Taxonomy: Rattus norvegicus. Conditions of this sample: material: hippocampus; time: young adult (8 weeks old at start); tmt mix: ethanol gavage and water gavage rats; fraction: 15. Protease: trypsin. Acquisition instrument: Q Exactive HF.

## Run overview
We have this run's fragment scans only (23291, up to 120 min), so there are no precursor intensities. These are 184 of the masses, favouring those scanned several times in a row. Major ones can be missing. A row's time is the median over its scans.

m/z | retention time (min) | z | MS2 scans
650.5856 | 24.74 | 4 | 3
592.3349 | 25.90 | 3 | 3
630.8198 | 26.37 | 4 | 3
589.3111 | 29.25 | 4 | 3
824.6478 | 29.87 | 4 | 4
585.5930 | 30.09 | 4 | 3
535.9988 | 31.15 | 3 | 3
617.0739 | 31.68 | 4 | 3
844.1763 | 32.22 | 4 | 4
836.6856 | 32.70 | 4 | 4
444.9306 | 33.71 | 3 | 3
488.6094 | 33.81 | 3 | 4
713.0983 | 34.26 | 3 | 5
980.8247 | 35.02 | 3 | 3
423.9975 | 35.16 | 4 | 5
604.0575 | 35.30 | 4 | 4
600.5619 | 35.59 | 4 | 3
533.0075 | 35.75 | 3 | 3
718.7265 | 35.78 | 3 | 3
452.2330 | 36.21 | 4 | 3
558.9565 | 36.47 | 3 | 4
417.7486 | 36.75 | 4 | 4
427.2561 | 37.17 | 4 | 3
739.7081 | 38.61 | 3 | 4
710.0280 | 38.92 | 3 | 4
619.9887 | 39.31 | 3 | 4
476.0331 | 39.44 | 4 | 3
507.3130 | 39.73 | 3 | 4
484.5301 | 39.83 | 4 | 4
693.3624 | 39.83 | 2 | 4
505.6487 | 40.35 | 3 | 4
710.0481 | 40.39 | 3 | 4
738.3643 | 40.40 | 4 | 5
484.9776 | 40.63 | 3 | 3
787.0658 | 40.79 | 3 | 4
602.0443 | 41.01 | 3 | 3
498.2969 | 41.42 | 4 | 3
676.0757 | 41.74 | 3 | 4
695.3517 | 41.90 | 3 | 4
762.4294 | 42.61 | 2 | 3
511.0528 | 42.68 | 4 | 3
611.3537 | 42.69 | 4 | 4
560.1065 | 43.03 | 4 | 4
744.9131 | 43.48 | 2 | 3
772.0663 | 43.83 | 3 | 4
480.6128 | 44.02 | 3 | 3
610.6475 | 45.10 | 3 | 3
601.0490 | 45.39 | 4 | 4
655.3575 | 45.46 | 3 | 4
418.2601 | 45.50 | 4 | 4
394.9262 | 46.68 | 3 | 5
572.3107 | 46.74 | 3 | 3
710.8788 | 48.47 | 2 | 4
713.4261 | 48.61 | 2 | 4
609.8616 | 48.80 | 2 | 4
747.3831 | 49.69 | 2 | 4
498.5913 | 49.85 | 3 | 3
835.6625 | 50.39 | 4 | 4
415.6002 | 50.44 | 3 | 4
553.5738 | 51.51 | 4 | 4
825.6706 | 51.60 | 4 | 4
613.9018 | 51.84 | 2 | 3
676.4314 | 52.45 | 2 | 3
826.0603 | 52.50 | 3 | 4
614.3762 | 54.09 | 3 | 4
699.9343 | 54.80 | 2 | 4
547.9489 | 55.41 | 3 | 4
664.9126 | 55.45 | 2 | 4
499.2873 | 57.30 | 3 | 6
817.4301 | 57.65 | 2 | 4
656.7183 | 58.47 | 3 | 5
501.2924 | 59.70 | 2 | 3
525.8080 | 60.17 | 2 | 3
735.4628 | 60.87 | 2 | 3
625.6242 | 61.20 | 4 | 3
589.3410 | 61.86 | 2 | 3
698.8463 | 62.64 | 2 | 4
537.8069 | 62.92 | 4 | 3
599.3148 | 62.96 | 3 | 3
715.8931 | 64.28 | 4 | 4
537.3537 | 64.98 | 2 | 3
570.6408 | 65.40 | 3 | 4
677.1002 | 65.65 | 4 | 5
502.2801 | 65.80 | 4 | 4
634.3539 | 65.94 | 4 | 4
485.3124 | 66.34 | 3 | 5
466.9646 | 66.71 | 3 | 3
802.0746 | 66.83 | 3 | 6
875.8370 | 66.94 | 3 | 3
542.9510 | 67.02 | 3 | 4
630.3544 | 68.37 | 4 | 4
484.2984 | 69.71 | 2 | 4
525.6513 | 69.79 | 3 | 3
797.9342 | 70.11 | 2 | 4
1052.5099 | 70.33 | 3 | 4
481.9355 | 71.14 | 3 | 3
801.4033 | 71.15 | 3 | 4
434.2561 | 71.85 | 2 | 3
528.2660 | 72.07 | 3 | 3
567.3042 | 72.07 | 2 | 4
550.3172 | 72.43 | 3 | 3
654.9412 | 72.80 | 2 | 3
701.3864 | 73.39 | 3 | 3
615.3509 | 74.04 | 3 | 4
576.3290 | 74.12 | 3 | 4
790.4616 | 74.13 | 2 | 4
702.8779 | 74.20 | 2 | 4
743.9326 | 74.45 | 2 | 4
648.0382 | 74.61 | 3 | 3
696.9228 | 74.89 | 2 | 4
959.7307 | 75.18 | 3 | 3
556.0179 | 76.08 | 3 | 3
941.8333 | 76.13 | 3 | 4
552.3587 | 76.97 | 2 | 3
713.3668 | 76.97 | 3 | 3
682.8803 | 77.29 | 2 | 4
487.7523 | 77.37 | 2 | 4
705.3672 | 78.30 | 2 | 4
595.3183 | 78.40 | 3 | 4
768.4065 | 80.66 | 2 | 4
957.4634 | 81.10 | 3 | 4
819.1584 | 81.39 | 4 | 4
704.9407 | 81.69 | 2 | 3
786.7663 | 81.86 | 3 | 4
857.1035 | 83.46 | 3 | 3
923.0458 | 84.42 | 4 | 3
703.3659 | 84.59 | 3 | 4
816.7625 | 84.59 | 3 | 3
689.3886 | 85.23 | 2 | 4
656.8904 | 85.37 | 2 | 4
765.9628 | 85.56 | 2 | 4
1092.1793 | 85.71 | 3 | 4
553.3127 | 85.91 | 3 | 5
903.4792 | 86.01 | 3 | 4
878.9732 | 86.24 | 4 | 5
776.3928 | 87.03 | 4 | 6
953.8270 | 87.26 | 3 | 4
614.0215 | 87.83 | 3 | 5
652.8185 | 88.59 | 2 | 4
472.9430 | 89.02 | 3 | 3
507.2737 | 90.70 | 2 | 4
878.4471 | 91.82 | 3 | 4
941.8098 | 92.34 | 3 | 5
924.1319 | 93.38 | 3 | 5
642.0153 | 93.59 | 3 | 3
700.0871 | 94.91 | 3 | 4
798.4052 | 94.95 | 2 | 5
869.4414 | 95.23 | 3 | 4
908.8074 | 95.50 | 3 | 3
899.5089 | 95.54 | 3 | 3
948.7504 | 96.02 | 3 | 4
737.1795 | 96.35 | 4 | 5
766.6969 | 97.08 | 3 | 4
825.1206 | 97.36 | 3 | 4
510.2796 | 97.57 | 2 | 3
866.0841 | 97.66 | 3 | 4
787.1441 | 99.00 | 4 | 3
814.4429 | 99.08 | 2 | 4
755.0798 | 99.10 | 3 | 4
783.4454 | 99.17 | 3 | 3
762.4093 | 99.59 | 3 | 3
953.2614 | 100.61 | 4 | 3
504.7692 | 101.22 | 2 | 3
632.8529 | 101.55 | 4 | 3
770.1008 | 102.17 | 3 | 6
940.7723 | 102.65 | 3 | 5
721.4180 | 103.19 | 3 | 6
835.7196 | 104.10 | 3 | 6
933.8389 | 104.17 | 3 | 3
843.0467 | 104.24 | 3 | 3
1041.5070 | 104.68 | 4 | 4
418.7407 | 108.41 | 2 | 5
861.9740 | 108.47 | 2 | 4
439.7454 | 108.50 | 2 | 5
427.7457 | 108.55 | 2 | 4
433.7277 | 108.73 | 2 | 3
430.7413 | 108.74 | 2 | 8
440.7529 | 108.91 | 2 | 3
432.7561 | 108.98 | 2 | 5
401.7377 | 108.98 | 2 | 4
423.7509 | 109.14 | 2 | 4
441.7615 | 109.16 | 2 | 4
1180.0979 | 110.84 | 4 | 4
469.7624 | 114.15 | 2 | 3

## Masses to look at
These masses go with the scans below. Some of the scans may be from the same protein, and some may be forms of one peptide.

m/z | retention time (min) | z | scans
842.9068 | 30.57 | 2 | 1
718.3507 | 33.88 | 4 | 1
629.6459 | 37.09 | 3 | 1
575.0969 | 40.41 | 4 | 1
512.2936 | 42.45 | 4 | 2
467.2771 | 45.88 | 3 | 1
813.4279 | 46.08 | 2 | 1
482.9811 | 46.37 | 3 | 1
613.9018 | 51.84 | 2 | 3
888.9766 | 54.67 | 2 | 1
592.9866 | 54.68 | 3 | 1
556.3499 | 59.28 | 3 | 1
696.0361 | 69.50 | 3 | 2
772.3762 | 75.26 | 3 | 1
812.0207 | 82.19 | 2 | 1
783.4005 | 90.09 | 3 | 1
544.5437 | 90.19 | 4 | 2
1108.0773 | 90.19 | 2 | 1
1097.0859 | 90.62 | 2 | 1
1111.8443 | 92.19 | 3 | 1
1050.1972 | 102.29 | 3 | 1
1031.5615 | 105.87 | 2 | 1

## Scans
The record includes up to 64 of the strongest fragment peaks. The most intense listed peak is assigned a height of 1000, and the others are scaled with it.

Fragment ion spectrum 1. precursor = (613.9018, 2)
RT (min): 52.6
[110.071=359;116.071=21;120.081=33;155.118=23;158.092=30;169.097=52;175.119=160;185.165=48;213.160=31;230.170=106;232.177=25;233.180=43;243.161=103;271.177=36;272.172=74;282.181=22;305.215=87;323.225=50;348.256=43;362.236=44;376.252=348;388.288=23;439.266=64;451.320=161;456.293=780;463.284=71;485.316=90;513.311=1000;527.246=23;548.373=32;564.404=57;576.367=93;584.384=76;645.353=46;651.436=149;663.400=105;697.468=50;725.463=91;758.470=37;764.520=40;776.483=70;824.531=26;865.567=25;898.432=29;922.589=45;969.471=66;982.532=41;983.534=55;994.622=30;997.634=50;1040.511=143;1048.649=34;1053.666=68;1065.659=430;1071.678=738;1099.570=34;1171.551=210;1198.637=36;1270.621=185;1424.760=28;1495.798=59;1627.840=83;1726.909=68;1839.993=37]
Assignments: nothing assigned
Likeliest peptide: no confident match
Part of the spectrum fits: [+304.2071]-AHVIVMAATNRPNSIDPALR (4+, m/z 613.35): y1 175.119, y4 456.293, b2 513.311, b4 725.463, b5 824.531, y9 982.532, y13 1424.760, y14 1495.798

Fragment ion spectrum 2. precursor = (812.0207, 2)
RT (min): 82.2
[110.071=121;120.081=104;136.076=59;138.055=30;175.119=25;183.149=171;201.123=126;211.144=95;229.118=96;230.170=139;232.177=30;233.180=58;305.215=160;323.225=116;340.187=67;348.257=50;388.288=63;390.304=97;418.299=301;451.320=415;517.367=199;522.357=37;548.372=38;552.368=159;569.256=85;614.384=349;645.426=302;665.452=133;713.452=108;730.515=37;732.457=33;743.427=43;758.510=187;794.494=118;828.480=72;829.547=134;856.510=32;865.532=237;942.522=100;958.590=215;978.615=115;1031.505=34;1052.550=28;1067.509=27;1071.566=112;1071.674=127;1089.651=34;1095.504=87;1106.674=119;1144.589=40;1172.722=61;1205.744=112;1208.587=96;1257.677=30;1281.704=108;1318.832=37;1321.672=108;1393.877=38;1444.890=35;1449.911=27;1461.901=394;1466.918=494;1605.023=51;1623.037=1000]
Assignments:
m/z 451.320: y1 +K[+304.2071]
m/z 552.368: y2 +T
m/z 665.452: y3 +L
m/z 794.494: y4 +E
m/z 865.532: y5 +A
m/z 978.615: y6 +I
m/z 1106.674: y7 +Q
m/z 1205.744: y8 +V
m/z 418.299: b1 +[+304.2071]-L
m/z 517.367: b2 +V
m/z 645.426: b3 +Q
m/z 758.510: b4 +I
m/z 829.547: b5 +A
m/z 958.590: b6 +E
m/z 1071.674: b7 +L
m/z 1172.722: b8 +T
m/z 1089.651: y7-NH3
m/z 390.304: a1
m/z 730.515: a4
m/z 1623.037: parent
m/z 305.215: intact tag
Likeliest peptide: [+304.2071]-LVQIAELTK[+304.2071], 99%

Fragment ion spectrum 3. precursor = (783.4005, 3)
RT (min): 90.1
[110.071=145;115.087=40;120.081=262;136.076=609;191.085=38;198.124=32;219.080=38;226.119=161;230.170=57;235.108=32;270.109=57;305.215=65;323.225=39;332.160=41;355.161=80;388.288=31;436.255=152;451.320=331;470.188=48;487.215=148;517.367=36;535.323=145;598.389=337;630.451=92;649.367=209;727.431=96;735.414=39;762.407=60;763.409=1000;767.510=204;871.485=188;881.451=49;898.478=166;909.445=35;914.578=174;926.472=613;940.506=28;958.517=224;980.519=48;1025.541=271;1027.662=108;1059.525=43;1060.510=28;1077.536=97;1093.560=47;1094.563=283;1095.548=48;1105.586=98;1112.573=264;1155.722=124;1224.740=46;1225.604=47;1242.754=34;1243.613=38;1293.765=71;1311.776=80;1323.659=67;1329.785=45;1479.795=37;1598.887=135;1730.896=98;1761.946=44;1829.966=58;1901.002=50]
Assignments:
m/z 451.320: y1 +K[+304.2071]
m/z 598.389: y2 +F
m/z 727.431: y3 +E
m/z 871.485: y5 +SG
m/z 958.517: y6 +S
m/z 1105.586: y7 +F
m/z 1323.659: y9 +SM
m/z 436.255: b1 +[+304.2071]-M
m/z 535.323: b2 +V
m/z 649.367: b3 +N
m/z 763.409: b4 +N
m/z 926.472: b5 +Y
m/z 1025.541: b6 +V
m/z 1112.573: b7 +S
m/z 1243.613: b8 +M
m/z 940.506: y6-H2O
m/z 909.445: b5-NH3
m/z 1094.563: b7-H2O
m/z 1095.548: b7-NH3
m/z 1225.604: b8-H2O
m/z 735.414: a4
m/z 898.478: a5
m/z 191.085: int(SM-CO)
m/z 219.080: int(SM)
m/z 235.108: int(FS)
m/z 120.081: immonium F
m/z 136.076: immonium Y
m/z 305.215: intact tag
Likeliest peptide: [+304.2071]-MVNNYVSMFSSGEFK[+304.2071], 99%

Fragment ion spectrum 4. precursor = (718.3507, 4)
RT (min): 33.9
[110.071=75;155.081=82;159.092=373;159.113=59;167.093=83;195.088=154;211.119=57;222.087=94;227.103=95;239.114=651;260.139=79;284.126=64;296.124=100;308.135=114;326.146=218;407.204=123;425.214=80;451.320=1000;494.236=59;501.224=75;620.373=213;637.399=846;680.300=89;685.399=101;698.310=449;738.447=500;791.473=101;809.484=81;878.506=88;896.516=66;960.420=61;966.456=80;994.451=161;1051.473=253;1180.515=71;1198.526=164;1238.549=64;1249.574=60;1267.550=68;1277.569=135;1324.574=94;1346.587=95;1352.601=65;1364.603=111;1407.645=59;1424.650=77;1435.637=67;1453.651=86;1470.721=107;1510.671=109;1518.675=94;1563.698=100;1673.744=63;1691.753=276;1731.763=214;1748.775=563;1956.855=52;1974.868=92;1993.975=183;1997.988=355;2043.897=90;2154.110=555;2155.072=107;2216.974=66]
Assignments:
m/z 451.320: y1 +K[+304.2071]
m/z 637.399: y2 +W
m/z 738.447: y3 +T
m/z 809.484: y4 +A
m/z 896.516: y5 +S
m/z 239.114: b2 +TH
m/z 326.146: b3 +S
m/z 425.214: b4 +V
m/z 698.310: b7 +SAD
m/z 1198.526: b11
m/z 1352.601: b13 +PG
m/z 1563.698: b16 +PGG
m/z 1691.753: b17 +Q
m/z 1748.775: b18 +G
m/z 1974.868: b20 +PE
m/z 620.373: y2-NH3
m/z 791.473: y4-H2O
m/z 878.506: y5-H2O
m/z 2155.072: y18-H2O
m/z 308.135: b3-H2O
m/z 407.204: b4-H2O
m/z 494.236: b5-H2O
m/z 680.300: b7-H2O
m/z 1180.515: b11-H2O
m/z 1277.569: b12-H2O
m/z 1673.744: b17-H2O
m/z 1731.763: b18-NH3
m/z 1956.855: b20-H2O
m/z 2043.897: b21-H2O
m/z 2216.974: b23-NH3
m/z 211.119: a2
m/z 155.081: int(PG)
m/z 227.103: int(PE)
m/z 284.126: int(ADP)
m/z 501.224: int(PSC[+57.0215]R)
m/z 110.071: immonium H
m/z 159.092: immonium W
Likeliest peptide: THSVSADPSC[+57.0215]RPGPGGQGPESATWK[+304.2071], 99%

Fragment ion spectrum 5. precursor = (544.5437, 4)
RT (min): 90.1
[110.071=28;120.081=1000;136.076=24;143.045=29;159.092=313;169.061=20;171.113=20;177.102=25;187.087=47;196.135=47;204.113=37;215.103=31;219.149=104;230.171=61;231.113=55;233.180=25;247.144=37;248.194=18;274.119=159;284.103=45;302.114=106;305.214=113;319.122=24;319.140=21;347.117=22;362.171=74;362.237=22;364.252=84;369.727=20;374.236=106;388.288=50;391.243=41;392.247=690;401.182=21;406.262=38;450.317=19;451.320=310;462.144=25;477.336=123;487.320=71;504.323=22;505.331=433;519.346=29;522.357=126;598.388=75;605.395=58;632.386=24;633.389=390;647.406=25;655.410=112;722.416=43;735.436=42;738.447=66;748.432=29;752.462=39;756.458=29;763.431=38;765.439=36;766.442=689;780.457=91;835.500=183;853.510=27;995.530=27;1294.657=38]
Assignments: nothing assigned
Likeliest peptide: not identified

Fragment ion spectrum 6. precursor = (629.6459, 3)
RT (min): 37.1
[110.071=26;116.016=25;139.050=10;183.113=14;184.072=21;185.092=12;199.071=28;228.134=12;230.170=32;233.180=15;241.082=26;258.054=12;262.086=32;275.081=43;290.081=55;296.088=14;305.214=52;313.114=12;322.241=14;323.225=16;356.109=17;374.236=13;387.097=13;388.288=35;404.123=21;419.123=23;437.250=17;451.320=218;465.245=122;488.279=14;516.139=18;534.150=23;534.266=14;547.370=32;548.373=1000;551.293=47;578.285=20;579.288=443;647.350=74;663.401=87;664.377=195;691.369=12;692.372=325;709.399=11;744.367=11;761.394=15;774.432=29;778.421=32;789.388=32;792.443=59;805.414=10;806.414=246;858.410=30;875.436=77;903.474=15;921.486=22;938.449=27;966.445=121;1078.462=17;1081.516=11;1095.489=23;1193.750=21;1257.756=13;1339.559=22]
Assignments:
m/z 451.320: y1 +K[+304.2071]
m/z 548.373: y2 +P
m/z 663.401: y3 +D
m/z 792.443: y4 +E
m/z 921.486: y5 +E
m/z 1081.516: y6 +C[+57.0215]
m/z 465.245: b1 +[+304.2071]-C[+57.0215]
m/z 579.288: b2 +N
m/z 692.372: b3 +I
m/z 806.414: b4 +N
m/z 966.445: b5 +C[+57.0215]
m/z 1095.489: b6 +E
m/z 1339.559: b8 +ED
m/z 774.432: y4-H2O
m/z 903.474: y5-H2O
m/z 789.388: b4-NH3
m/z 1078.462: b6-NH3
m/z 437.250: a1
m/z 551.293: a2
m/z 664.377: a3
m/z 778.421: a4
m/z 938.449: a5
m/z 228.134: int(NI)
m/z 262.086: int(C[+57.0215]E-CO)
m/z 275.081: int(NC[+57.0215])
m/z 290.081: int(C[+57.0215]E)
m/z 404.123: int(NC[+57.0215]E)
m/z 419.123: int(C[+57.0215]EE)
m/z 534.150: int(C[+57.0215]EED)
m/z 305.214: intact tag
Likeliest peptide: [+304.2071]-C[+57.0215]NINC[+57.0215]EEDPK[+304.2071], 99%

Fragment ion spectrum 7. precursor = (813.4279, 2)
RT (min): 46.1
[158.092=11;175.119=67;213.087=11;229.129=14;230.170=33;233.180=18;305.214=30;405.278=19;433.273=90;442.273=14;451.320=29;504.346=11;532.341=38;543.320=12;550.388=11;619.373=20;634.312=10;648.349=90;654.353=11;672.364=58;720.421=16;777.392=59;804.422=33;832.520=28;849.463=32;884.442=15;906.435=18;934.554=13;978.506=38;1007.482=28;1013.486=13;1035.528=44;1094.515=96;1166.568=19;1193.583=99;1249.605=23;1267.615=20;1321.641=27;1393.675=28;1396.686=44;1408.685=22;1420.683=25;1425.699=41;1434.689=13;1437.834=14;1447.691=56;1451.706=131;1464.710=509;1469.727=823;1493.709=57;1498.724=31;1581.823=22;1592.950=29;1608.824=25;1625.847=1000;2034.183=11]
Assignments:
m/z 175.119: y1 +R
m/z 648.349: y6
m/z 777.392: y7 +E
m/z 906.435: y8 +E
m/z 1007.482: y9 +T
m/z 1094.515: y10 +S
m/z 1193.583: y11 +V
m/z 433.273: b1 +[+304.2071]-Q
m/z 532.341: b2 +V
m/z 619.373: b3 +S
m/z 720.421: b4 +T
m/z 849.463: b5 +E
m/z 978.506: b6 +E
m/z 1035.528: b7 +G
m/z 1166.568: b8 +M
m/z 1267.615: b9 +T
m/z 158.092: y1-NH3
m/z 229.129: y2-NH3
m/z 442.273: y4-H2O
m/z 1249.605: b9-H2O
m/z 405.278: a1
m/z 504.346: a2
m/z 804.422: parent-H2O(2+)
m/z 1625.847: parent
m/z 305.214: intact tag
Likeliest peptide: [+304.2071]-QVSTEEGMTLAR, 99%

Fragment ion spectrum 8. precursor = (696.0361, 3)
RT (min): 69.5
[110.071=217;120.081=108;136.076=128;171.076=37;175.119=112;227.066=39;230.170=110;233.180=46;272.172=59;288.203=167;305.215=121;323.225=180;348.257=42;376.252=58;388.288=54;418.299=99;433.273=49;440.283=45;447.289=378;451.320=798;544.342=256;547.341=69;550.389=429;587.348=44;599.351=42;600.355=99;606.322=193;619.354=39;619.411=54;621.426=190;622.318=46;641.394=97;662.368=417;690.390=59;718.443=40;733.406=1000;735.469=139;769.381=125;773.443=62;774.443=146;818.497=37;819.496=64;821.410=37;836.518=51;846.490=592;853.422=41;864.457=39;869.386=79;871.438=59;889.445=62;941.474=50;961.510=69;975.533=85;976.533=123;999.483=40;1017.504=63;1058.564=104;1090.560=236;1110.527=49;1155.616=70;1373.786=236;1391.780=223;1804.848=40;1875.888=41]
Assignments:
m/z 451.320: y1 +K[+304.2071]
m/z 550.389: y2 +V
m/z 621.426: y3 +A
m/z 735.469: y4 +N
m/z 836.518: y5 +T
m/z 418.299: b1 +[+304.2071]-L
m/z 547.341: b2 +E
m/z 662.368: b3 +D
m/z 733.406: b4 +A
m/z 846.490: b5 +I
m/z 975.533: b6 +E
m/z 1090.560: b7 +D
m/z 718.443: y4-NH3
m/z 819.496: y5-NH3
m/z 818.497: a5
m/z 305.215: intact tag
Likeliest peptide: [+304.2071]-LEDAIEDC[+57.0215]TNAVK[+304.2071], 99%

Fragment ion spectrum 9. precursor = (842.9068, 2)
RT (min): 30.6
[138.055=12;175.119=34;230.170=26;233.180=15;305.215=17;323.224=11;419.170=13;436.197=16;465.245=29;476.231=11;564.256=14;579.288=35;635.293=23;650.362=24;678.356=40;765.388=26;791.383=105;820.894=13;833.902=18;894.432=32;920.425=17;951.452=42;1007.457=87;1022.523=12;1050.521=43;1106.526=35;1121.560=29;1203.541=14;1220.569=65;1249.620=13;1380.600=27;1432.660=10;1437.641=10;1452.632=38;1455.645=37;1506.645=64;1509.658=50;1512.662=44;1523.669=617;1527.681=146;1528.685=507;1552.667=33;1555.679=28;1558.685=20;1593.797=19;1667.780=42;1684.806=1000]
Assignments:
m/z 175.119: y1 +R
m/z 436.197: y3 +C[+57.0215]T
m/z 564.256: y4 +Q
m/z 635.293: y5 +A
m/z 791.383: y7 +GV
m/z 920.425: y8 +E
m/z 1007.457: y9 +S
m/z 1106.526: y10 +V
m/z 1220.569: y11 +N
m/z 465.245: b1 +[+304.2071]-C[+57.0215]
m/z 579.288: b2 +N
m/z 678.356: b3 +V
m/z 765.388: b4 +S
m/z 894.432: b5 +E
m/z 951.452: b6 +G
m/z 1050.521: b7 +V
m/z 1121.560: b8 +A
m/z 1249.620: b9 +Q
m/z 419.170: y3-NH3
m/z 1203.541: y11-NH3
m/z 650.362: a3
m/z 1022.523: a7
m/z 833.902: parent-H2O(2+)
m/z 1684.806: parent
m/z 305.215: intact tag
Likeliest peptide: [+304.2071]-C[+57.0215]NVSEGVAQC[+57.0215]TR, 99%

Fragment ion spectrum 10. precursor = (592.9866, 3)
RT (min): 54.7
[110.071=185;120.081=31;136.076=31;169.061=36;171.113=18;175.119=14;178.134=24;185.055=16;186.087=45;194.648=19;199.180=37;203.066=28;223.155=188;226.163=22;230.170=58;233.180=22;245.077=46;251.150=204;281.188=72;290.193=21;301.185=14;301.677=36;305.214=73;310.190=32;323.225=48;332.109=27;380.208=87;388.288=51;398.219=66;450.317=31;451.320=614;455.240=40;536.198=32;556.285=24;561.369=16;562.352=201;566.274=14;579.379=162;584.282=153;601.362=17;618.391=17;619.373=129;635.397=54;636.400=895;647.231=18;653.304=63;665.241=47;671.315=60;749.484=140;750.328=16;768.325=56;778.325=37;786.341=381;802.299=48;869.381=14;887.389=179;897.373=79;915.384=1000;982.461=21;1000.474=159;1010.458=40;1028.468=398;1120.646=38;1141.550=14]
Assignments:
m/z 451.320: y1 +K[+304.2071]
m/z 226.163: y1(2+)
m/z 579.379: y2 +Q
m/z 290.193: y2(2+)
m/z 636.400: y3 +G
m/z 749.484: y4 +I
m/z 251.150: b2 +HI
m/z 398.219: b3 +F
m/z 455.240: b4 +G
m/z 584.282: b5 +E
m/z 671.315: b6 +S
m/z 786.341: b7 +D
m/z 915.384: b8 +E
m/z 1028.468: b9 +L
m/z 1141.550: b10 +I
m/z 561.369: y2-H2O
m/z 562.352: y2-NH3
m/z 618.391: y3-H2O
m/z 619.373: y3-NH3
m/z 310.190: y3-NH3(2+)
m/z 380.208: b3-H2O
m/z 566.274: b5-H2O
m/z 653.304: b6-H2O
m/z 768.325: b7-H2O
m/z 897.373: b8-H2O
m/z 1010.458: b9-H2O
m/z 223.155: a2
m/z 556.285: a5
m/z 887.389: a8
m/z 1000.474: a9
m/z 171.113: int(IG)
m/z 185.055: int(SD-H2O)
m/z 186.087: int(GQ)
m/z 203.066: int(SD)
m/z 245.077: int(DE)
m/z 332.109: int(ESD)
m/z 110.071: immonium H
m/z 120.081: immonium F
m/z 305.214: intact tag
Likeliest peptide: HIFGESDELIGQK[+304.2071], 99%

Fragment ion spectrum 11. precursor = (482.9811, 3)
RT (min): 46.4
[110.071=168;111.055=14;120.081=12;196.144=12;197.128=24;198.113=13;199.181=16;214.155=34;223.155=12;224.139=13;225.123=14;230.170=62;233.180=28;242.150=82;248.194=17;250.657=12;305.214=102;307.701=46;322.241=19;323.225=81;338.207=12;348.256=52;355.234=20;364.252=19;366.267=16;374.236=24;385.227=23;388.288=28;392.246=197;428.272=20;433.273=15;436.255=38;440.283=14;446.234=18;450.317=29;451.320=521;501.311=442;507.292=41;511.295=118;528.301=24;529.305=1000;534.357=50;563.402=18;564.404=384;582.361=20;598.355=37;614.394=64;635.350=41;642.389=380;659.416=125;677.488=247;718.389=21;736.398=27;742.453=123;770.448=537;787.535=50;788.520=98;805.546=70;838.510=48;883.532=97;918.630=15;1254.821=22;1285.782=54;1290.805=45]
Assignments:
m/z 451.320: y1 +K[+304.2071]
m/z 564.404: y2 +I
m/z 677.488: y3 +L
m/z 805.546: y4 +Q
m/z 918.630: y5 +L
m/z 392.246: b1 +[+304.2071]-S
m/z 529.305: b2 +H
m/z 642.389: b3 +L
m/z 770.448: b4 +Q
m/z 883.532: b5 +L
m/z 787.535: y4-H2O
m/z 788.520: y4-NH3
m/z 511.295: b2-H2O
m/z 364.252: a1
m/z 501.311: a2
m/z 614.394: a3
m/z 742.453: a4
m/z 214.155: int(LQ-CO)
m/z 242.150: int(LQ)
m/z 355.234: int(LQL)
m/z 110.071: immonium H
m/z 305.214: intact tag
Likeliest peptide: [+304.2071]-SHLQLIK[+304.2071], 99%

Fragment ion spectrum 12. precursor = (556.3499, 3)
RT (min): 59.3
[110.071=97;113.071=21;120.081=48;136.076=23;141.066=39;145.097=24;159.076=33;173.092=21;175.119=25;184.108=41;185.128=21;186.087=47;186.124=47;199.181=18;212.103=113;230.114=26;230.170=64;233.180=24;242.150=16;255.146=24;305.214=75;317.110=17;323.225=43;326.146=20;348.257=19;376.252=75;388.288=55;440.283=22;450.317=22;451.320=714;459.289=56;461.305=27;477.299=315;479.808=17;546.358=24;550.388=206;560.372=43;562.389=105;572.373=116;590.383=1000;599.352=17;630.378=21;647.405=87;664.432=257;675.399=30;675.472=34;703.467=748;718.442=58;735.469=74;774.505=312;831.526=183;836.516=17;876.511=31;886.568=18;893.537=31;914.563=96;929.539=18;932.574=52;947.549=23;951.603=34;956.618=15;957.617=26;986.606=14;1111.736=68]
Assignments:
m/z 451.320: y1 +K[+304.2071]
m/z 550.388: y2 +V
m/z 664.432: y3 +N
m/z 735.469: y4 +A
m/z 836.516: y5 +T
m/z 893.537: y6 +G
m/z 376.252: b1 +[+304.2071]-A
m/z 477.299: b2 +T
m/z 590.383: b3 +I
m/z 703.467: b4 +I
m/z 774.505: b5 +A
m/z 831.526: b6 +G
m/z 932.574: b7 +T
m/z 647.405: y3-NH3
m/z 718.442: y4-NH3
m/z 876.511: y6-NH3
m/z 947.549: y7-NH3
m/z 459.289: b2-H2O
m/z 572.373: b3-H2O
m/z 914.563: b7-H2O
m/z 348.257: a1
m/z 562.389: a3
m/z 675.472: a4
m/z 141.066: int(GT-H2O)
m/z 145.097: int(TA-CO)
m/z 159.076: int(GT)
m/z 173.092: int(TA)
m/z 185.128: int(IA)
m/z 186.087: int(AN)
m/z 212.103: int(AGT-H2O)
m/z 230.114: int(AGT)
m/z 242.150: int(IAG)
m/z 305.214: intact tag
Likeliest peptide: [+304.2071]-ATIIAGTANVK[+304.2071], 99%

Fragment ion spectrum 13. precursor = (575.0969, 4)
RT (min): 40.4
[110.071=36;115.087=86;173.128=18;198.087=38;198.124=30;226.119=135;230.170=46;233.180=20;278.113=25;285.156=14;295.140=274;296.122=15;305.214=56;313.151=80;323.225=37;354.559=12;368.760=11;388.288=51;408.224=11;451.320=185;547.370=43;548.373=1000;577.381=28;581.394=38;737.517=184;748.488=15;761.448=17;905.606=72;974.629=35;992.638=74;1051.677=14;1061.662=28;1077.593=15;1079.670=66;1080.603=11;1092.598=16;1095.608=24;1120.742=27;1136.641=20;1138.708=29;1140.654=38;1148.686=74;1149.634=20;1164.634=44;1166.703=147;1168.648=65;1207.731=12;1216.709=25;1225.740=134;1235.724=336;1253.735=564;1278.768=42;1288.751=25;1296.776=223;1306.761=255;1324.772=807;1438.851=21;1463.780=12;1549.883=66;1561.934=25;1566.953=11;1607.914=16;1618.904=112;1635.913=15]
Assignments:
m/z 451.320: y1 +K[+304.2071]
m/z 548.373: y2 +P
m/z 748.488: y4 +SI
m/z 737.517: b1 +[+304.2071]-K[+304.2071]
m/z 905.606: b3 +PA
m/z 992.638: b4 +S
m/z 1079.670: b5 +S
m/z 1166.703: b6 +S
m/z 1253.735: b7 +S
m/z 1324.772: b8 +A
m/z 1549.883: b10 +PQ
m/z 974.629: b4-H2O
m/z 1061.662: b5-H2O
m/z 1148.686: b6-H2O
m/z 1235.724: b7-H2O
m/z 1306.761: b8-H2O
m/z 1618.904: b11-H2O
m/z 1051.677: a5
m/z 1138.708: a6
m/z 1225.740: a7
m/z 1296.776: a8
m/z 198.124: int(PQ-CO)
m/z 226.119: int(PQ)
m/z 295.140: int(PQS-H2O)
m/z 313.151: int(PQS)
m/z 305.214: intact tag
Likeliest peptide: [+304.2071]-K[+304.2071]PASSSSAPQSIPK[+304.2071], 99%

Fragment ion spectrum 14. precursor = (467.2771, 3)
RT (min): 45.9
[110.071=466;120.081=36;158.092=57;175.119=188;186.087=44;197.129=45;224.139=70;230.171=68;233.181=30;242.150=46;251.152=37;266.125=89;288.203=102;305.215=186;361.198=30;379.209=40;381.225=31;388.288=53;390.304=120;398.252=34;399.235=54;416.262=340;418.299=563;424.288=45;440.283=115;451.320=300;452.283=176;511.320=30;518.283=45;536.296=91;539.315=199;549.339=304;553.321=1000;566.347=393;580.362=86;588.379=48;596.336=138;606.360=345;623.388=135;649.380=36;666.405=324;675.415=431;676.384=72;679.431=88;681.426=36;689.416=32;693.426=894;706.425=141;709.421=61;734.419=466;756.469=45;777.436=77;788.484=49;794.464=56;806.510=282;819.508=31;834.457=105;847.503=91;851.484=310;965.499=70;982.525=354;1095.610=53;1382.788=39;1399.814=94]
Assignments:
m/z 175.119: y1 +R
m/z 288.203: y2 +L
m/z 416.262: y3 +Q
m/z 553.321: y4 +H
m/z 666.405: y5 +I
m/z 794.464: y6 +Q
m/z 851.484: y7 +G
m/z 982.525: y8 +M
m/z 418.299: b1 +[+304.2071]-L
m/z 549.339: b2 +M
m/z 606.360: b3 +G
m/z 734.419: b4 +Q
m/z 847.503: b5 +I
m/z 158.092: y1-NH3
m/z 398.252: y3-H2O
m/z 399.235: y3-NH3
m/z 536.296: y4-NH3
m/z 649.380: y5-NH3
m/z 777.436: y6-NH3
m/z 834.457: y7-NH3
m/z 965.499: y8-NH3
m/z 390.304: a1
m/z 706.425: a4
m/z 819.508: a5
m/z 1399.814: parent
m/z 186.087: int(GQ)
m/z 242.150: int(QI)
m/z 251.152: int(IH)
m/z 266.125: int(HQ)
m/z 379.209: int(QIH)
m/z 110.071: immonium H
m/z 305.215: intact tag
Likeliest peptide: [+304.2071]-LMGQIHQLR, 99%

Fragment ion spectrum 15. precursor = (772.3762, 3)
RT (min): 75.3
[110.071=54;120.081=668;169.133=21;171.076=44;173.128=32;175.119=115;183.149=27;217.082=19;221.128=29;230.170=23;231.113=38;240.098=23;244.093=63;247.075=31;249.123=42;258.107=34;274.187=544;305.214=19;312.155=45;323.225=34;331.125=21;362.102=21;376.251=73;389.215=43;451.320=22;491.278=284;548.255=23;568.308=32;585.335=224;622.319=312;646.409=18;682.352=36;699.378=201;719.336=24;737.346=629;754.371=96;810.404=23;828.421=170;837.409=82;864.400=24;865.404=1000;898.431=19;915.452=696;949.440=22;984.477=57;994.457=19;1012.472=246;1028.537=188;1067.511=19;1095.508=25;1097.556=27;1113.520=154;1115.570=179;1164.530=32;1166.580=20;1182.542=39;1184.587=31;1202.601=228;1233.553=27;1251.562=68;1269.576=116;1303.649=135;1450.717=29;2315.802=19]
Assignments:
m/z 175.119: y1 +R
m/z 274.187: y2 +V
m/z 389.215: y3 +D
m/z 585.335: y5 +PV
m/z 699.378: y6 +N
m/z 828.421: y7 +E
m/z 915.452: y8 +S
m/z 1028.537: y9 +I
m/z 1115.570: y10 +S
m/z 1202.601: y11 +S
m/z 1303.649: y12 +T
m/z 1450.717: y13 +F
m/z 376.251: b1 +[+304.2071]-A
m/z 491.278: b2 +D
m/z 622.319: b3 +M
m/z 737.346: b4 +D
m/z 865.404: b5 +Q
m/z 1012.472: b6 +F
m/z 1113.520: b7 +T
m/z 568.308: y5-NH3
m/z 682.352: y6-NH3
m/z 810.404: y7-H2O
m/z 898.431: y8-NH3
m/z 1097.556: y10-H2O
m/z 1184.587: y11-H2O
m/z 719.336: b4-H2O
m/z 994.457: b6-H2O
m/z 1095.508: b7-H2O
m/z 1182.542: b8-H2O
m/z 1269.576: b9-H2O
m/z 837.409: a5
m/z 984.477: a6
m/z 217.082: int(SE)
m/z 221.128: int(FT-CO)
m/z 231.113: int(FT-H2O)
m/z 244.093: int(DQ)
m/z 247.075: int(DM)
m/z 249.123: int(FT)
m/z 312.155: int(PVD)
m/z 331.125: int(SEN)
m/z 362.102: int(DMD)
m/z 120.081: immonium F
m/z 305.214: intact tag
Likeliest peptide: [+304.2071]-ADMDQFTSSISENPVDVR, 99%

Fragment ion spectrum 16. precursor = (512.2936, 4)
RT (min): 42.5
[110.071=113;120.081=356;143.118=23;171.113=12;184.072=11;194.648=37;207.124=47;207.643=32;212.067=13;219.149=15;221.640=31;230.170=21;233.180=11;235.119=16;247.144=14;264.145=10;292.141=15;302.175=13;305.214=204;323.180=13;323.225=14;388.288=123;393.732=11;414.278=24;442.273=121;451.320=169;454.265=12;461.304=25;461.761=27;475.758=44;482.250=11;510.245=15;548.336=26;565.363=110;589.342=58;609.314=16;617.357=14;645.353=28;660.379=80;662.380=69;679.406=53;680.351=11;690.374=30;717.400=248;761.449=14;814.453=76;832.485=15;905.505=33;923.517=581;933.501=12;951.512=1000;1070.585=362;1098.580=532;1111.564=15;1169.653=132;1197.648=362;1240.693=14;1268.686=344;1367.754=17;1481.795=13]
Assignments:
m/z 451.320: y1 +K[+304.2071]
m/z 565.363: y2 +N
m/z 679.406: y3 +N
m/z 442.273: b1 +[+304.2071]-H
m/z 221.640: b1(2+)
m/z 589.342: b2 +F
m/z 660.379: b3 +A
m/z 717.400: b4 +G
m/z 814.453: b5 +P
m/z 951.512: b6 +H
m/z 1098.580: b7 +F
m/z 1197.648: b8 +V
m/z 1268.686: b9 +A
m/z 1367.754: b10 +V
m/z 1481.795: b11 +N
m/z 662.380: y3-NH3
m/z 761.449: y4-NH3
m/z 832.485: y5-NH3
m/z 933.501: b6-H2O
m/z 414.278: a1
m/z 923.517: a6
m/z 1070.585: a7
m/z 1169.653: a8
m/z 1240.693: a9
m/z 143.118: int(VA-CO)
m/z 171.113: int(VA)
m/z 207.124: int(PH-CO)
m/z 219.149: int(FV-CO)
m/z 235.119: int(PH)
m/z 247.144: int(FV)
m/z 292.141: int(GPH)
m/z 110.071: immonium H
m/z 120.081: immonium F
m/z 305.214: intact tag
Likeliest peptide: [+304.2071]-HFAGPHFVAVNNK[+304.2071], 99%

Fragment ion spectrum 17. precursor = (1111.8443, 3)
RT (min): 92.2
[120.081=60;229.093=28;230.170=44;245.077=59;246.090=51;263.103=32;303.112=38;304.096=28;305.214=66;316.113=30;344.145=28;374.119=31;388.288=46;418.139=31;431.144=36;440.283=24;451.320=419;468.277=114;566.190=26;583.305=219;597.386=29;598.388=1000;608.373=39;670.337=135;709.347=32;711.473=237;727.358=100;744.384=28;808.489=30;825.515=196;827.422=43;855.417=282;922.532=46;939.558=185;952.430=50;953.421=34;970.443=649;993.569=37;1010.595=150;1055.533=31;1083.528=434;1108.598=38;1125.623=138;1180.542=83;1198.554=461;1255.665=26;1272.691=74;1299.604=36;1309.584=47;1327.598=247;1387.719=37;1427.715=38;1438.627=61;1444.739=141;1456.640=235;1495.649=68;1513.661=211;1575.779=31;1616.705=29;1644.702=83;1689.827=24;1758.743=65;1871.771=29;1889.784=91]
Assignments:
m/z 451.320: y1 +K[+304.2071]
m/z 598.388: y2 +F
m/z 711.473: y3 +I
m/z 825.515: y4 +N
m/z 939.558: y5 +N
m/z 1010.595: y6 +A
m/z 1125.623: y7 +D
m/z 1272.691: y8 +F
m/z 1387.719: y9 +D
m/z 1444.739: y10 +G
m/z 1575.779: y11 +M
m/z 1689.827: y12 +N
m/z 468.277: b1 +[+304.2071]-Y
m/z 583.305: b2 +D
m/z 670.337: b3 +S
m/z 727.358: b4 +G
m/z 855.417: b5 +Q
m/z 970.443: b6 +D
m/z 1083.528: b7 +L
m/z 1198.554: b8 +D
m/z 1327.598: b9 +E
m/z 1456.640: b10 +E
m/z 1513.661: b11 +G
m/z 1644.702: b12 +M
m/z 1758.743: b13 +N
m/z 1889.784: b14 +M
m/z 808.489: y4-NH3
m/z 922.532: y5-NH3
m/z 993.569: y6-NH3
m/z 1108.598: y7-NH3
m/z 1255.665: y8-NH3
m/z 1427.715: y10-NH3
m/z 709.347: b4-H2O
m/z 952.430: b6-H2O
m/z 953.421: b6-NH3
m/z 1180.542: b8-H2O
m/z 1309.584: b9-H2O
m/z 1438.627: b10-H2O
m/z 1495.649: b11-H2O
m/z 1871.771: b14-H2O
m/z 440.283: a1
m/z 827.422: a5
m/z 1055.533: a7
m/z 1299.604: a9
m/z 1616.705: a12
m/z 229.093: int(NN)
m/z 245.077: int(DE)
m/z 246.090: int(MN)
m/z 263.103: int(DF)
m/z 303.112: int(GMN)
m/z 304.096: int(MGD)
m/z 316.113: int(EEG)
m/z 344.145: int(DLD)
m/z 374.119: int(DEE)
m/z 418.139: int(NMGD)
m/z 431.144: int(DEEG)
m/z 120.081: immonium F
m/z 305.214: intact tag
Likeliest peptide: [+304.2071]-YDSGQDLDEEGMNMGDFDANNIFK[+304.2071], 99%

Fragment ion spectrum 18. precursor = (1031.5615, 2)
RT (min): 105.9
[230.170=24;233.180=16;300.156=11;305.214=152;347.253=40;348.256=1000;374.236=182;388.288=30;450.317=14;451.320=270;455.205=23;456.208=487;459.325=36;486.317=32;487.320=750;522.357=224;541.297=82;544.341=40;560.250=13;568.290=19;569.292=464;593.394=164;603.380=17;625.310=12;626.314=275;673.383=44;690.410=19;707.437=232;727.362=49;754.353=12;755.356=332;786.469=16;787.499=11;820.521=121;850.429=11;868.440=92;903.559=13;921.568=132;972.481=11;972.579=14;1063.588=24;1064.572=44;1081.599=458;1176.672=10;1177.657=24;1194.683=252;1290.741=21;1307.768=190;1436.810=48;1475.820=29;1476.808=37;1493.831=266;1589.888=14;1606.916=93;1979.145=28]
Assignments:
m/z 451.320: y1 +K[+304.2071]
m/z 522.357: y2 +A
m/z 593.394: y3 +A
m/z 707.437: y4 +N
m/z 820.521: y5 +L
m/z 921.568: y6 +T
m/z 1081.599: y7 +C[+57.0215]
m/z 541.297: y7(2+)
m/z 1194.683: y8 +I
m/z 1307.768: y9 +L
m/z 1436.810: y10 +E
m/z 1493.831: y11 +G
m/z 1606.916: y12 +L
m/z 456.208: b1 +[+304.2071]-C[+47.9847]
m/z 569.292: b2 +L
m/z 626.314: b3 +G
m/z 755.356: b4 +E
m/z 868.440: b5 +L
m/z 690.410: y4-NH3
m/z 903.559: y6-H2O
m/z 1063.588: y7-H2O
m/z 1064.572: y7-NH3
m/z 1176.672: y8-H2O
m/z 1177.657: y8-NH3
m/z 1290.741: y9-NH3
m/z 1475.820: y11-H2O
m/z 1476.808: y11-NH3
m/z 1589.888: y12-NH3
m/z 850.429: b5-H2O
m/z 727.362: a4
m/z 300.156: int(LGE)
m/z 305.214: intact tag
Likeliest peptide: [+304.2071]-C[+47.9847]LGELIC[+57.0215]TLNAAK[+304.2071], 90%

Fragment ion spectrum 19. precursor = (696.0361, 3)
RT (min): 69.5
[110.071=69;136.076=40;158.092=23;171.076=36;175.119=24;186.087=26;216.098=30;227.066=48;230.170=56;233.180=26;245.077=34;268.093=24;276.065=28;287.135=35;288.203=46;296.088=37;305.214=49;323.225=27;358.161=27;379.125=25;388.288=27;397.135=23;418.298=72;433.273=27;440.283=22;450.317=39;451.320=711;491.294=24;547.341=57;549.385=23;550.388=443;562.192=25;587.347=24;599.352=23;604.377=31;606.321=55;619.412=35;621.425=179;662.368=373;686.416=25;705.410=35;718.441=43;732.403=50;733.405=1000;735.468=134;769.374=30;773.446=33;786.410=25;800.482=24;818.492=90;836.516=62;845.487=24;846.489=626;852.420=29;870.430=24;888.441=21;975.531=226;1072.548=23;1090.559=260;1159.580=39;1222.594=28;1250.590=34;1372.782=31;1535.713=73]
Same precursor as scan 8 and at about the same time. Recurring here: scan 8's b5, b6, b7, y1, y2, y3, y4 and y5.
Assignments:
m/z 451.320: y1 +K[+304.2071]
m/z 550.388: y2 +V
m/z 621.425: y3 +A
m/z 735.468: y4 +N
m/z 836.516: y5 +T
m/z 418.298: b1 +[+304.2071]-L
m/z 547.341: b2 +E
m/z 662.368: b3 +D
m/z 733.405: b4 +A
m/z 846.489: b5 +I
m/z 975.531: b6 +E
m/z 1090.559: b7 +D
m/z 1250.590: b8 +C[+57.0215]
m/z 718.441: y4-NH3
m/z 1222.594: y8-H2O
m/z 1072.548: b7-H2O
m/z 705.410: a4
m/z 818.492: a5
m/z 158.092: int(NA-CO)
m/z 186.087: int(NA)
m/z 216.098: int(TN)
m/z 227.066: int(ED-H2O)
m/z 245.077: int(ED)
m/z 276.065: int(DC[+57.0215])
m/z 287.135: int(TNA)
m/z 358.161: int(IED)
m/z 305.214: intact tag
Likeliest peptide: [+304.2071]-LEDAIEDC[+57.0215]TNAVK[+304.2071], 99%

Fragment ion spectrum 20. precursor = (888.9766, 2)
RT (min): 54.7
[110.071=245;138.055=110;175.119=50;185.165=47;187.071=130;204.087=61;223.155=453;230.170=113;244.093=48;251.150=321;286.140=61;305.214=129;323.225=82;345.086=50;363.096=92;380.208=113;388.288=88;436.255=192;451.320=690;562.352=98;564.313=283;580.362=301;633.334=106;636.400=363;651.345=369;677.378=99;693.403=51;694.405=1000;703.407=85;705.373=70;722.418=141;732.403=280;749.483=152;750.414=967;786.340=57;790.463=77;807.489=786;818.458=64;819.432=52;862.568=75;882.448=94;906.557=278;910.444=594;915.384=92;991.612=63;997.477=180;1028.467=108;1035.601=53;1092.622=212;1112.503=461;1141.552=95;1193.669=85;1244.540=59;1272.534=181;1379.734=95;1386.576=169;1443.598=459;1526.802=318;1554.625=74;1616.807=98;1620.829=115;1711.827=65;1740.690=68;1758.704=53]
The same neutral mass as scan 10, in a different charge state and at about the same time. Shared peaks include scan 10's b2, b7, b8, b9, b10, y1, y3 and y4.
Assignments:
m/z 451.320: y1 +K[+304.2071]
m/z 636.400: y3 +GQ
m/z 749.483: y4 +I
m/z 862.568: y5 +L
m/z 991.612: y6 +E
m/z 1193.669: y8 +SD
m/z 1379.734: y10 +GE
m/z 1526.802: y11 +F
m/z 251.150: b2 +HI
m/z 786.340: b7
m/z 915.384: b8 +E
m/z 1028.467: b9 +L
m/z 1141.552: b10 +I
m/z 562.352: y2-NH3
m/z 380.208: b3-H2O
m/z 223.155: a2
m/z 110.071: immonium H
m/z 305.214: intact tag
Likeliest peptide: HIFGESDELIGQK[+304.2071], 99%

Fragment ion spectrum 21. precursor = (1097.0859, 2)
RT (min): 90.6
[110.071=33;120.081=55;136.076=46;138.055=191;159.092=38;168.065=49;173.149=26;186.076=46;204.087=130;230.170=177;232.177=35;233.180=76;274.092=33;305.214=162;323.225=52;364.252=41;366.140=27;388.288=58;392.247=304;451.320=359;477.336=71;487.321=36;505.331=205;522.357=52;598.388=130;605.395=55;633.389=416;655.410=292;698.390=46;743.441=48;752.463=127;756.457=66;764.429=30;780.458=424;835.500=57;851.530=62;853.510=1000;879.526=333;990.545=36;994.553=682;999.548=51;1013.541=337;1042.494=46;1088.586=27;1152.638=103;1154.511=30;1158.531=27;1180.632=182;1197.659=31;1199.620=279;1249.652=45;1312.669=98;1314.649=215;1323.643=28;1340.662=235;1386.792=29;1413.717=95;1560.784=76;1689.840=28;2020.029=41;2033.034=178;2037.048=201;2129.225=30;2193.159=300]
Assignments:
m/z 451.320: y1 +K[+304.2071]
m/z 598.388: y2 +F
m/z 655.410: y3 +G
m/z 756.457: y4 +T
m/z 853.510: y5 +P
m/z 1013.541: y6 +C[+57.0215]
m/z 1199.620: y7 +W
m/z 1314.649: y8 +D
m/z 1413.717: y9 +V
m/z 1560.784: y10 +F
m/z 392.247: b1 +[+304.2071]-S
m/z 505.331: b2 +I
m/z 633.389: b3 +Q
m/z 780.458: b4 +F
m/z 879.526: b5 +V
m/z 994.553: b6 +D
m/z 1180.632: b7 +W
m/z 1340.662: b8 +C[+57.0215]
m/z 835.500: y5-H2O
m/z 487.321: b2-H2O
m/z 1323.643: b8-NH3
m/z 364.252: a1
m/z 477.336: a2
m/z 605.395: a3
m/z 752.463: a4
m/z 851.530: a5
m/z 1152.638: a7
m/z 1312.669: a8
m/z 2193.159: parent
m/z 120.081: immonium F
m/z 159.092: immonium W
m/z 305.214: intact tag
Likeliest peptide: [+304.2071]-SIQFVDWC[+57.0215]PTGFK[+304.2071], 99%

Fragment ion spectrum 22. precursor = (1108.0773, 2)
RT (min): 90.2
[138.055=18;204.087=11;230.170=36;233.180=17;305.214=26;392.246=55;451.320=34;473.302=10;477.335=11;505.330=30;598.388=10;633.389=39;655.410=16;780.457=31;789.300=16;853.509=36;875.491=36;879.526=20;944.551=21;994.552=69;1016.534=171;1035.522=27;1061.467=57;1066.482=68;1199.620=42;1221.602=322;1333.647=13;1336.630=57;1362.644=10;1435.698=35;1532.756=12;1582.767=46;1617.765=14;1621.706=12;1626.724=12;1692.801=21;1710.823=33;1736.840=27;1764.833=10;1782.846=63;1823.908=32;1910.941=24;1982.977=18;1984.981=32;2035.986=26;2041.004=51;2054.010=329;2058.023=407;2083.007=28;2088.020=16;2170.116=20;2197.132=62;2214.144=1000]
Against scan 21, the neutral mass is about 21.98 Da heavier. Recurring here: that scan's b3, b4, b5, y1, y2, y3, y5 and y7. Moved by the same mass: that scan's b6 to 1016.534, b8 to 1362.644, y8 to 1336.630, y9 to 1435.698, y10 to 1582.767.
Assignments:
m/z 451.320: y1 +K[+304.2071]
m/z 598.388: y2 +F
m/z 655.410: y3 +G
m/z 853.509: y5 +PT
m/z 1199.620: y7 +WC[+57.0215]
m/z 1336.630: y8 +D[+21.9819]
m/z 1435.698: y9 +V
m/z 1582.767: y10 +F
m/z 1710.823: y11 +Q
m/z 1823.908: y12 +I
m/z 392.246: b1 +[+304.2071]-S
m/z 505.330: b2 +I
m/z 633.389: b3 +Q
m/z 780.457: b4 +F
m/z 879.526: b5 +V
m/z 1016.534: b6 +D[+21.9819]
m/z 1362.644: b8 +WC[+57.0215]
m/z 1617.765: b11 +PTG
m/z 1764.833: b12 +F
m/z 1692.801: y11-H2O
m/z 477.335: a2
m/z 1736.840: a12
m/z 305.214: intact tag
Likeliest peptide: [+304.2071]-SIQFVDWC[+57.0215]PTGFK[+304.2071], carrying a sodium ion in place of a proton (+21.982 Da) at an undetermined site, 90%

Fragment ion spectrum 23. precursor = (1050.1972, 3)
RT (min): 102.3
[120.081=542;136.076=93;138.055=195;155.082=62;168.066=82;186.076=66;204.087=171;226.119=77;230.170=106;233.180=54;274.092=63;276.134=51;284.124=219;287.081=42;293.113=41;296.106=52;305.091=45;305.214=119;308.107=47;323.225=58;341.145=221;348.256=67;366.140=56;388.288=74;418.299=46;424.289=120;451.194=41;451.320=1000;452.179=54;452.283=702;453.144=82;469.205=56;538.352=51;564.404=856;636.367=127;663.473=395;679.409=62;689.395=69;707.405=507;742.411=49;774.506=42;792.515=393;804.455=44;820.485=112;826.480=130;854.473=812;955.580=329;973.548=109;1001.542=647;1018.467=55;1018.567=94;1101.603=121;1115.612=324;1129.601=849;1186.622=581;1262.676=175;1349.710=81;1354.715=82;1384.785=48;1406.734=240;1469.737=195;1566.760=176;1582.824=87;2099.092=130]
Assignments:
m/z 451.320: y1 +K[+304.2071]
m/z 564.404: y2 +L
m/z 663.473: y3 +V
m/z 792.515: y4 +E
m/z 955.580: y5 +Y
m/z 1115.612: y6 +C[+57.0215]
m/z 1262.676: y7 +F
m/z 1349.710: y8 +S
m/z 1406.734: y9 +G
m/z 1566.760: y10 +C[+57.0215]
m/z 452.283: b1 +[+304.2071]-F
m/z 636.367: b3 +PS
m/z 707.405: b4 +A
m/z 854.473: b5 +F
m/z 1001.542: b6 +F
m/z 1129.601: b7 +Q
m/z 1186.622: b8 +G
m/z 1354.715: b10 +PA
m/z 1469.737: b11 +D
m/z 1582.824: b12 +L
m/z 774.506: y4-H2O
m/z 689.395: b4-H2O
m/z 424.289: a1
m/z 679.409: a4
m/z 826.480: a5
m/z 973.548: a6
m/z 1101.603: a7
m/z 155.082: int(GP)
m/z 226.119: int(GPA)
m/z 276.134: int(FQ)
m/z 284.124: int(PAD)
m/z 287.081: int(C[+57.0215]GS-H2O)
m/z 293.113: int(YE)
m/z 305.091: int(C[+57.0215]GS)
m/z 308.107: int(FC[+57.0215])
m/z 341.145: int(GPAD)
m/z 453.144: int(C[+57.0215]YE)
m/z 120.081: immonium F
m/z 136.076: immonium Y
m/z 305.214: intact tag
Likeliest peptide: [+304.2071]-FPSAFFQGPADLC[+57.0215]GSFC[+57.0215]YEVLK[+304.2071], 99%

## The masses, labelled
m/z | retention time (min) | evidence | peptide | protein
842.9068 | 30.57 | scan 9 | [+304.2071]-C[+57.0215]NVSEGVAQC[+57.0215]TR | Tpi1
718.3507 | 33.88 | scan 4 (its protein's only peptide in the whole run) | THSVSADPSC[+57.0215]RPGPGGQGPESATWK[+304.2071] | Carmil2 (rests on one peptide)
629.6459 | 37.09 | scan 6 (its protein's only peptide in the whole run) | [+304.2071]-C[+57.0215]NINC[+57.0215]EEDPK[+304.2071] | Naga (rests on one peptide)
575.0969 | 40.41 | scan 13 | [+304.2071]-K[+304.2071]PASSSSAPQSIPK[+304.2071] | Edc3
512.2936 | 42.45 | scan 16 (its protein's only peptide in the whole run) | [+304.2071]-HFAGPHFVAVNNK[+304.2071] | Trim3 (rests on one peptide)
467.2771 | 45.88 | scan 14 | [+304.2071]-LMGQIHQLR | Golga5
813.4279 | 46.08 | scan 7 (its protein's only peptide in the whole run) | [+304.2071]-QVSTEEGMTLAR | Rit2 (rests on one peptide)
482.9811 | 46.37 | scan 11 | [+304.2071]-SHLQLIK[+304.2071] | Dock10
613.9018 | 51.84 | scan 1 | not assigned | -
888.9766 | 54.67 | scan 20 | HIFGESDELIGQK[+304.2071] | Tpi1
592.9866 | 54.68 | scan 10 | HIFGESDELIGQK[+304.2071] | Tpi1
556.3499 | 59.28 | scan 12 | [+304.2071]-ATIIAGTANVK[+304.2071] | Golga5
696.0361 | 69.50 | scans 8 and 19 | [+304.2071]-LEDAIEDC[+57.0215]TNAVK[+304.2071] | Dnajc7
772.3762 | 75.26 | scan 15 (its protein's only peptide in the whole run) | [+304.2071]-ADMDQFTSSISENPVDVR | Aplp2 (rests on one peptide)
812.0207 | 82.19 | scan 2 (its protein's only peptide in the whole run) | [+304.2071]-LVQIAELTK[+304.2071] | Gmfg (rests on one peptide)
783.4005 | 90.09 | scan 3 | [+304.2071]-MVNNYVSMFSSGEFK[+304.2071] | Dock10
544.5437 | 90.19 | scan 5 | not assigned | -
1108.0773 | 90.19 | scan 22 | [+304.2071]-SIQFVDWC[+57.0215]PTGFK[+304.2071], carrying a sodium ion in place of a proton (+21.982 Da) at an undetermined site | Tuba1b (or a close relative)
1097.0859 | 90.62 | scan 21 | [+304.2071]-SIQFVDWC[+57.0215]PTGFK[+304.2071] | Tuba1b (or a close relative)
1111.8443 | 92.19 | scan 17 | [+304.2071]-YDSGQDLDEEGMNMGDFDANNIFK[+304.2071] | Dnajc7
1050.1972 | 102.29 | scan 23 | [+304.2071]-FPSAFFQGPADLC[+57.0215]GSFC[+57.0215]YEVLK[+304.2071] | Dock10
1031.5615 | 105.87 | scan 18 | [+304.2071]-C[+47.9847]LGELIC[+57.0215]TLNAAK[+304.2071] | Tpi1

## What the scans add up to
- Scans 3, 11 and 23: 3 peptides of Dedicator of cytokinesis 10 (Dock10, A0ABK0KZN9). These scans cover residues 1088-1102, 1562-1583 and 1619-1625 of its 2209 residues.
- Scans 8, 17 and 19: 2 peptides of DnaJ homolog subfamily C member 7 (Dnajc7, A0A0G2K435). These scans cover residues 395-407 and 532-555 of its 579 residues.
- Scans 9, 10, 18 and 20: 3 peptides of Triosephosphate isomerase (Tpi1, P48500). These scans cover residues 21-33, 101-113 and 195-206 of its 249 residues.
- Scans 12 and 14: 2 peptides of Golgin subfamily A member 5 (Golga5, Q3ZU82). These scans cover residues 75-85 and 482-490 of its 728 residues.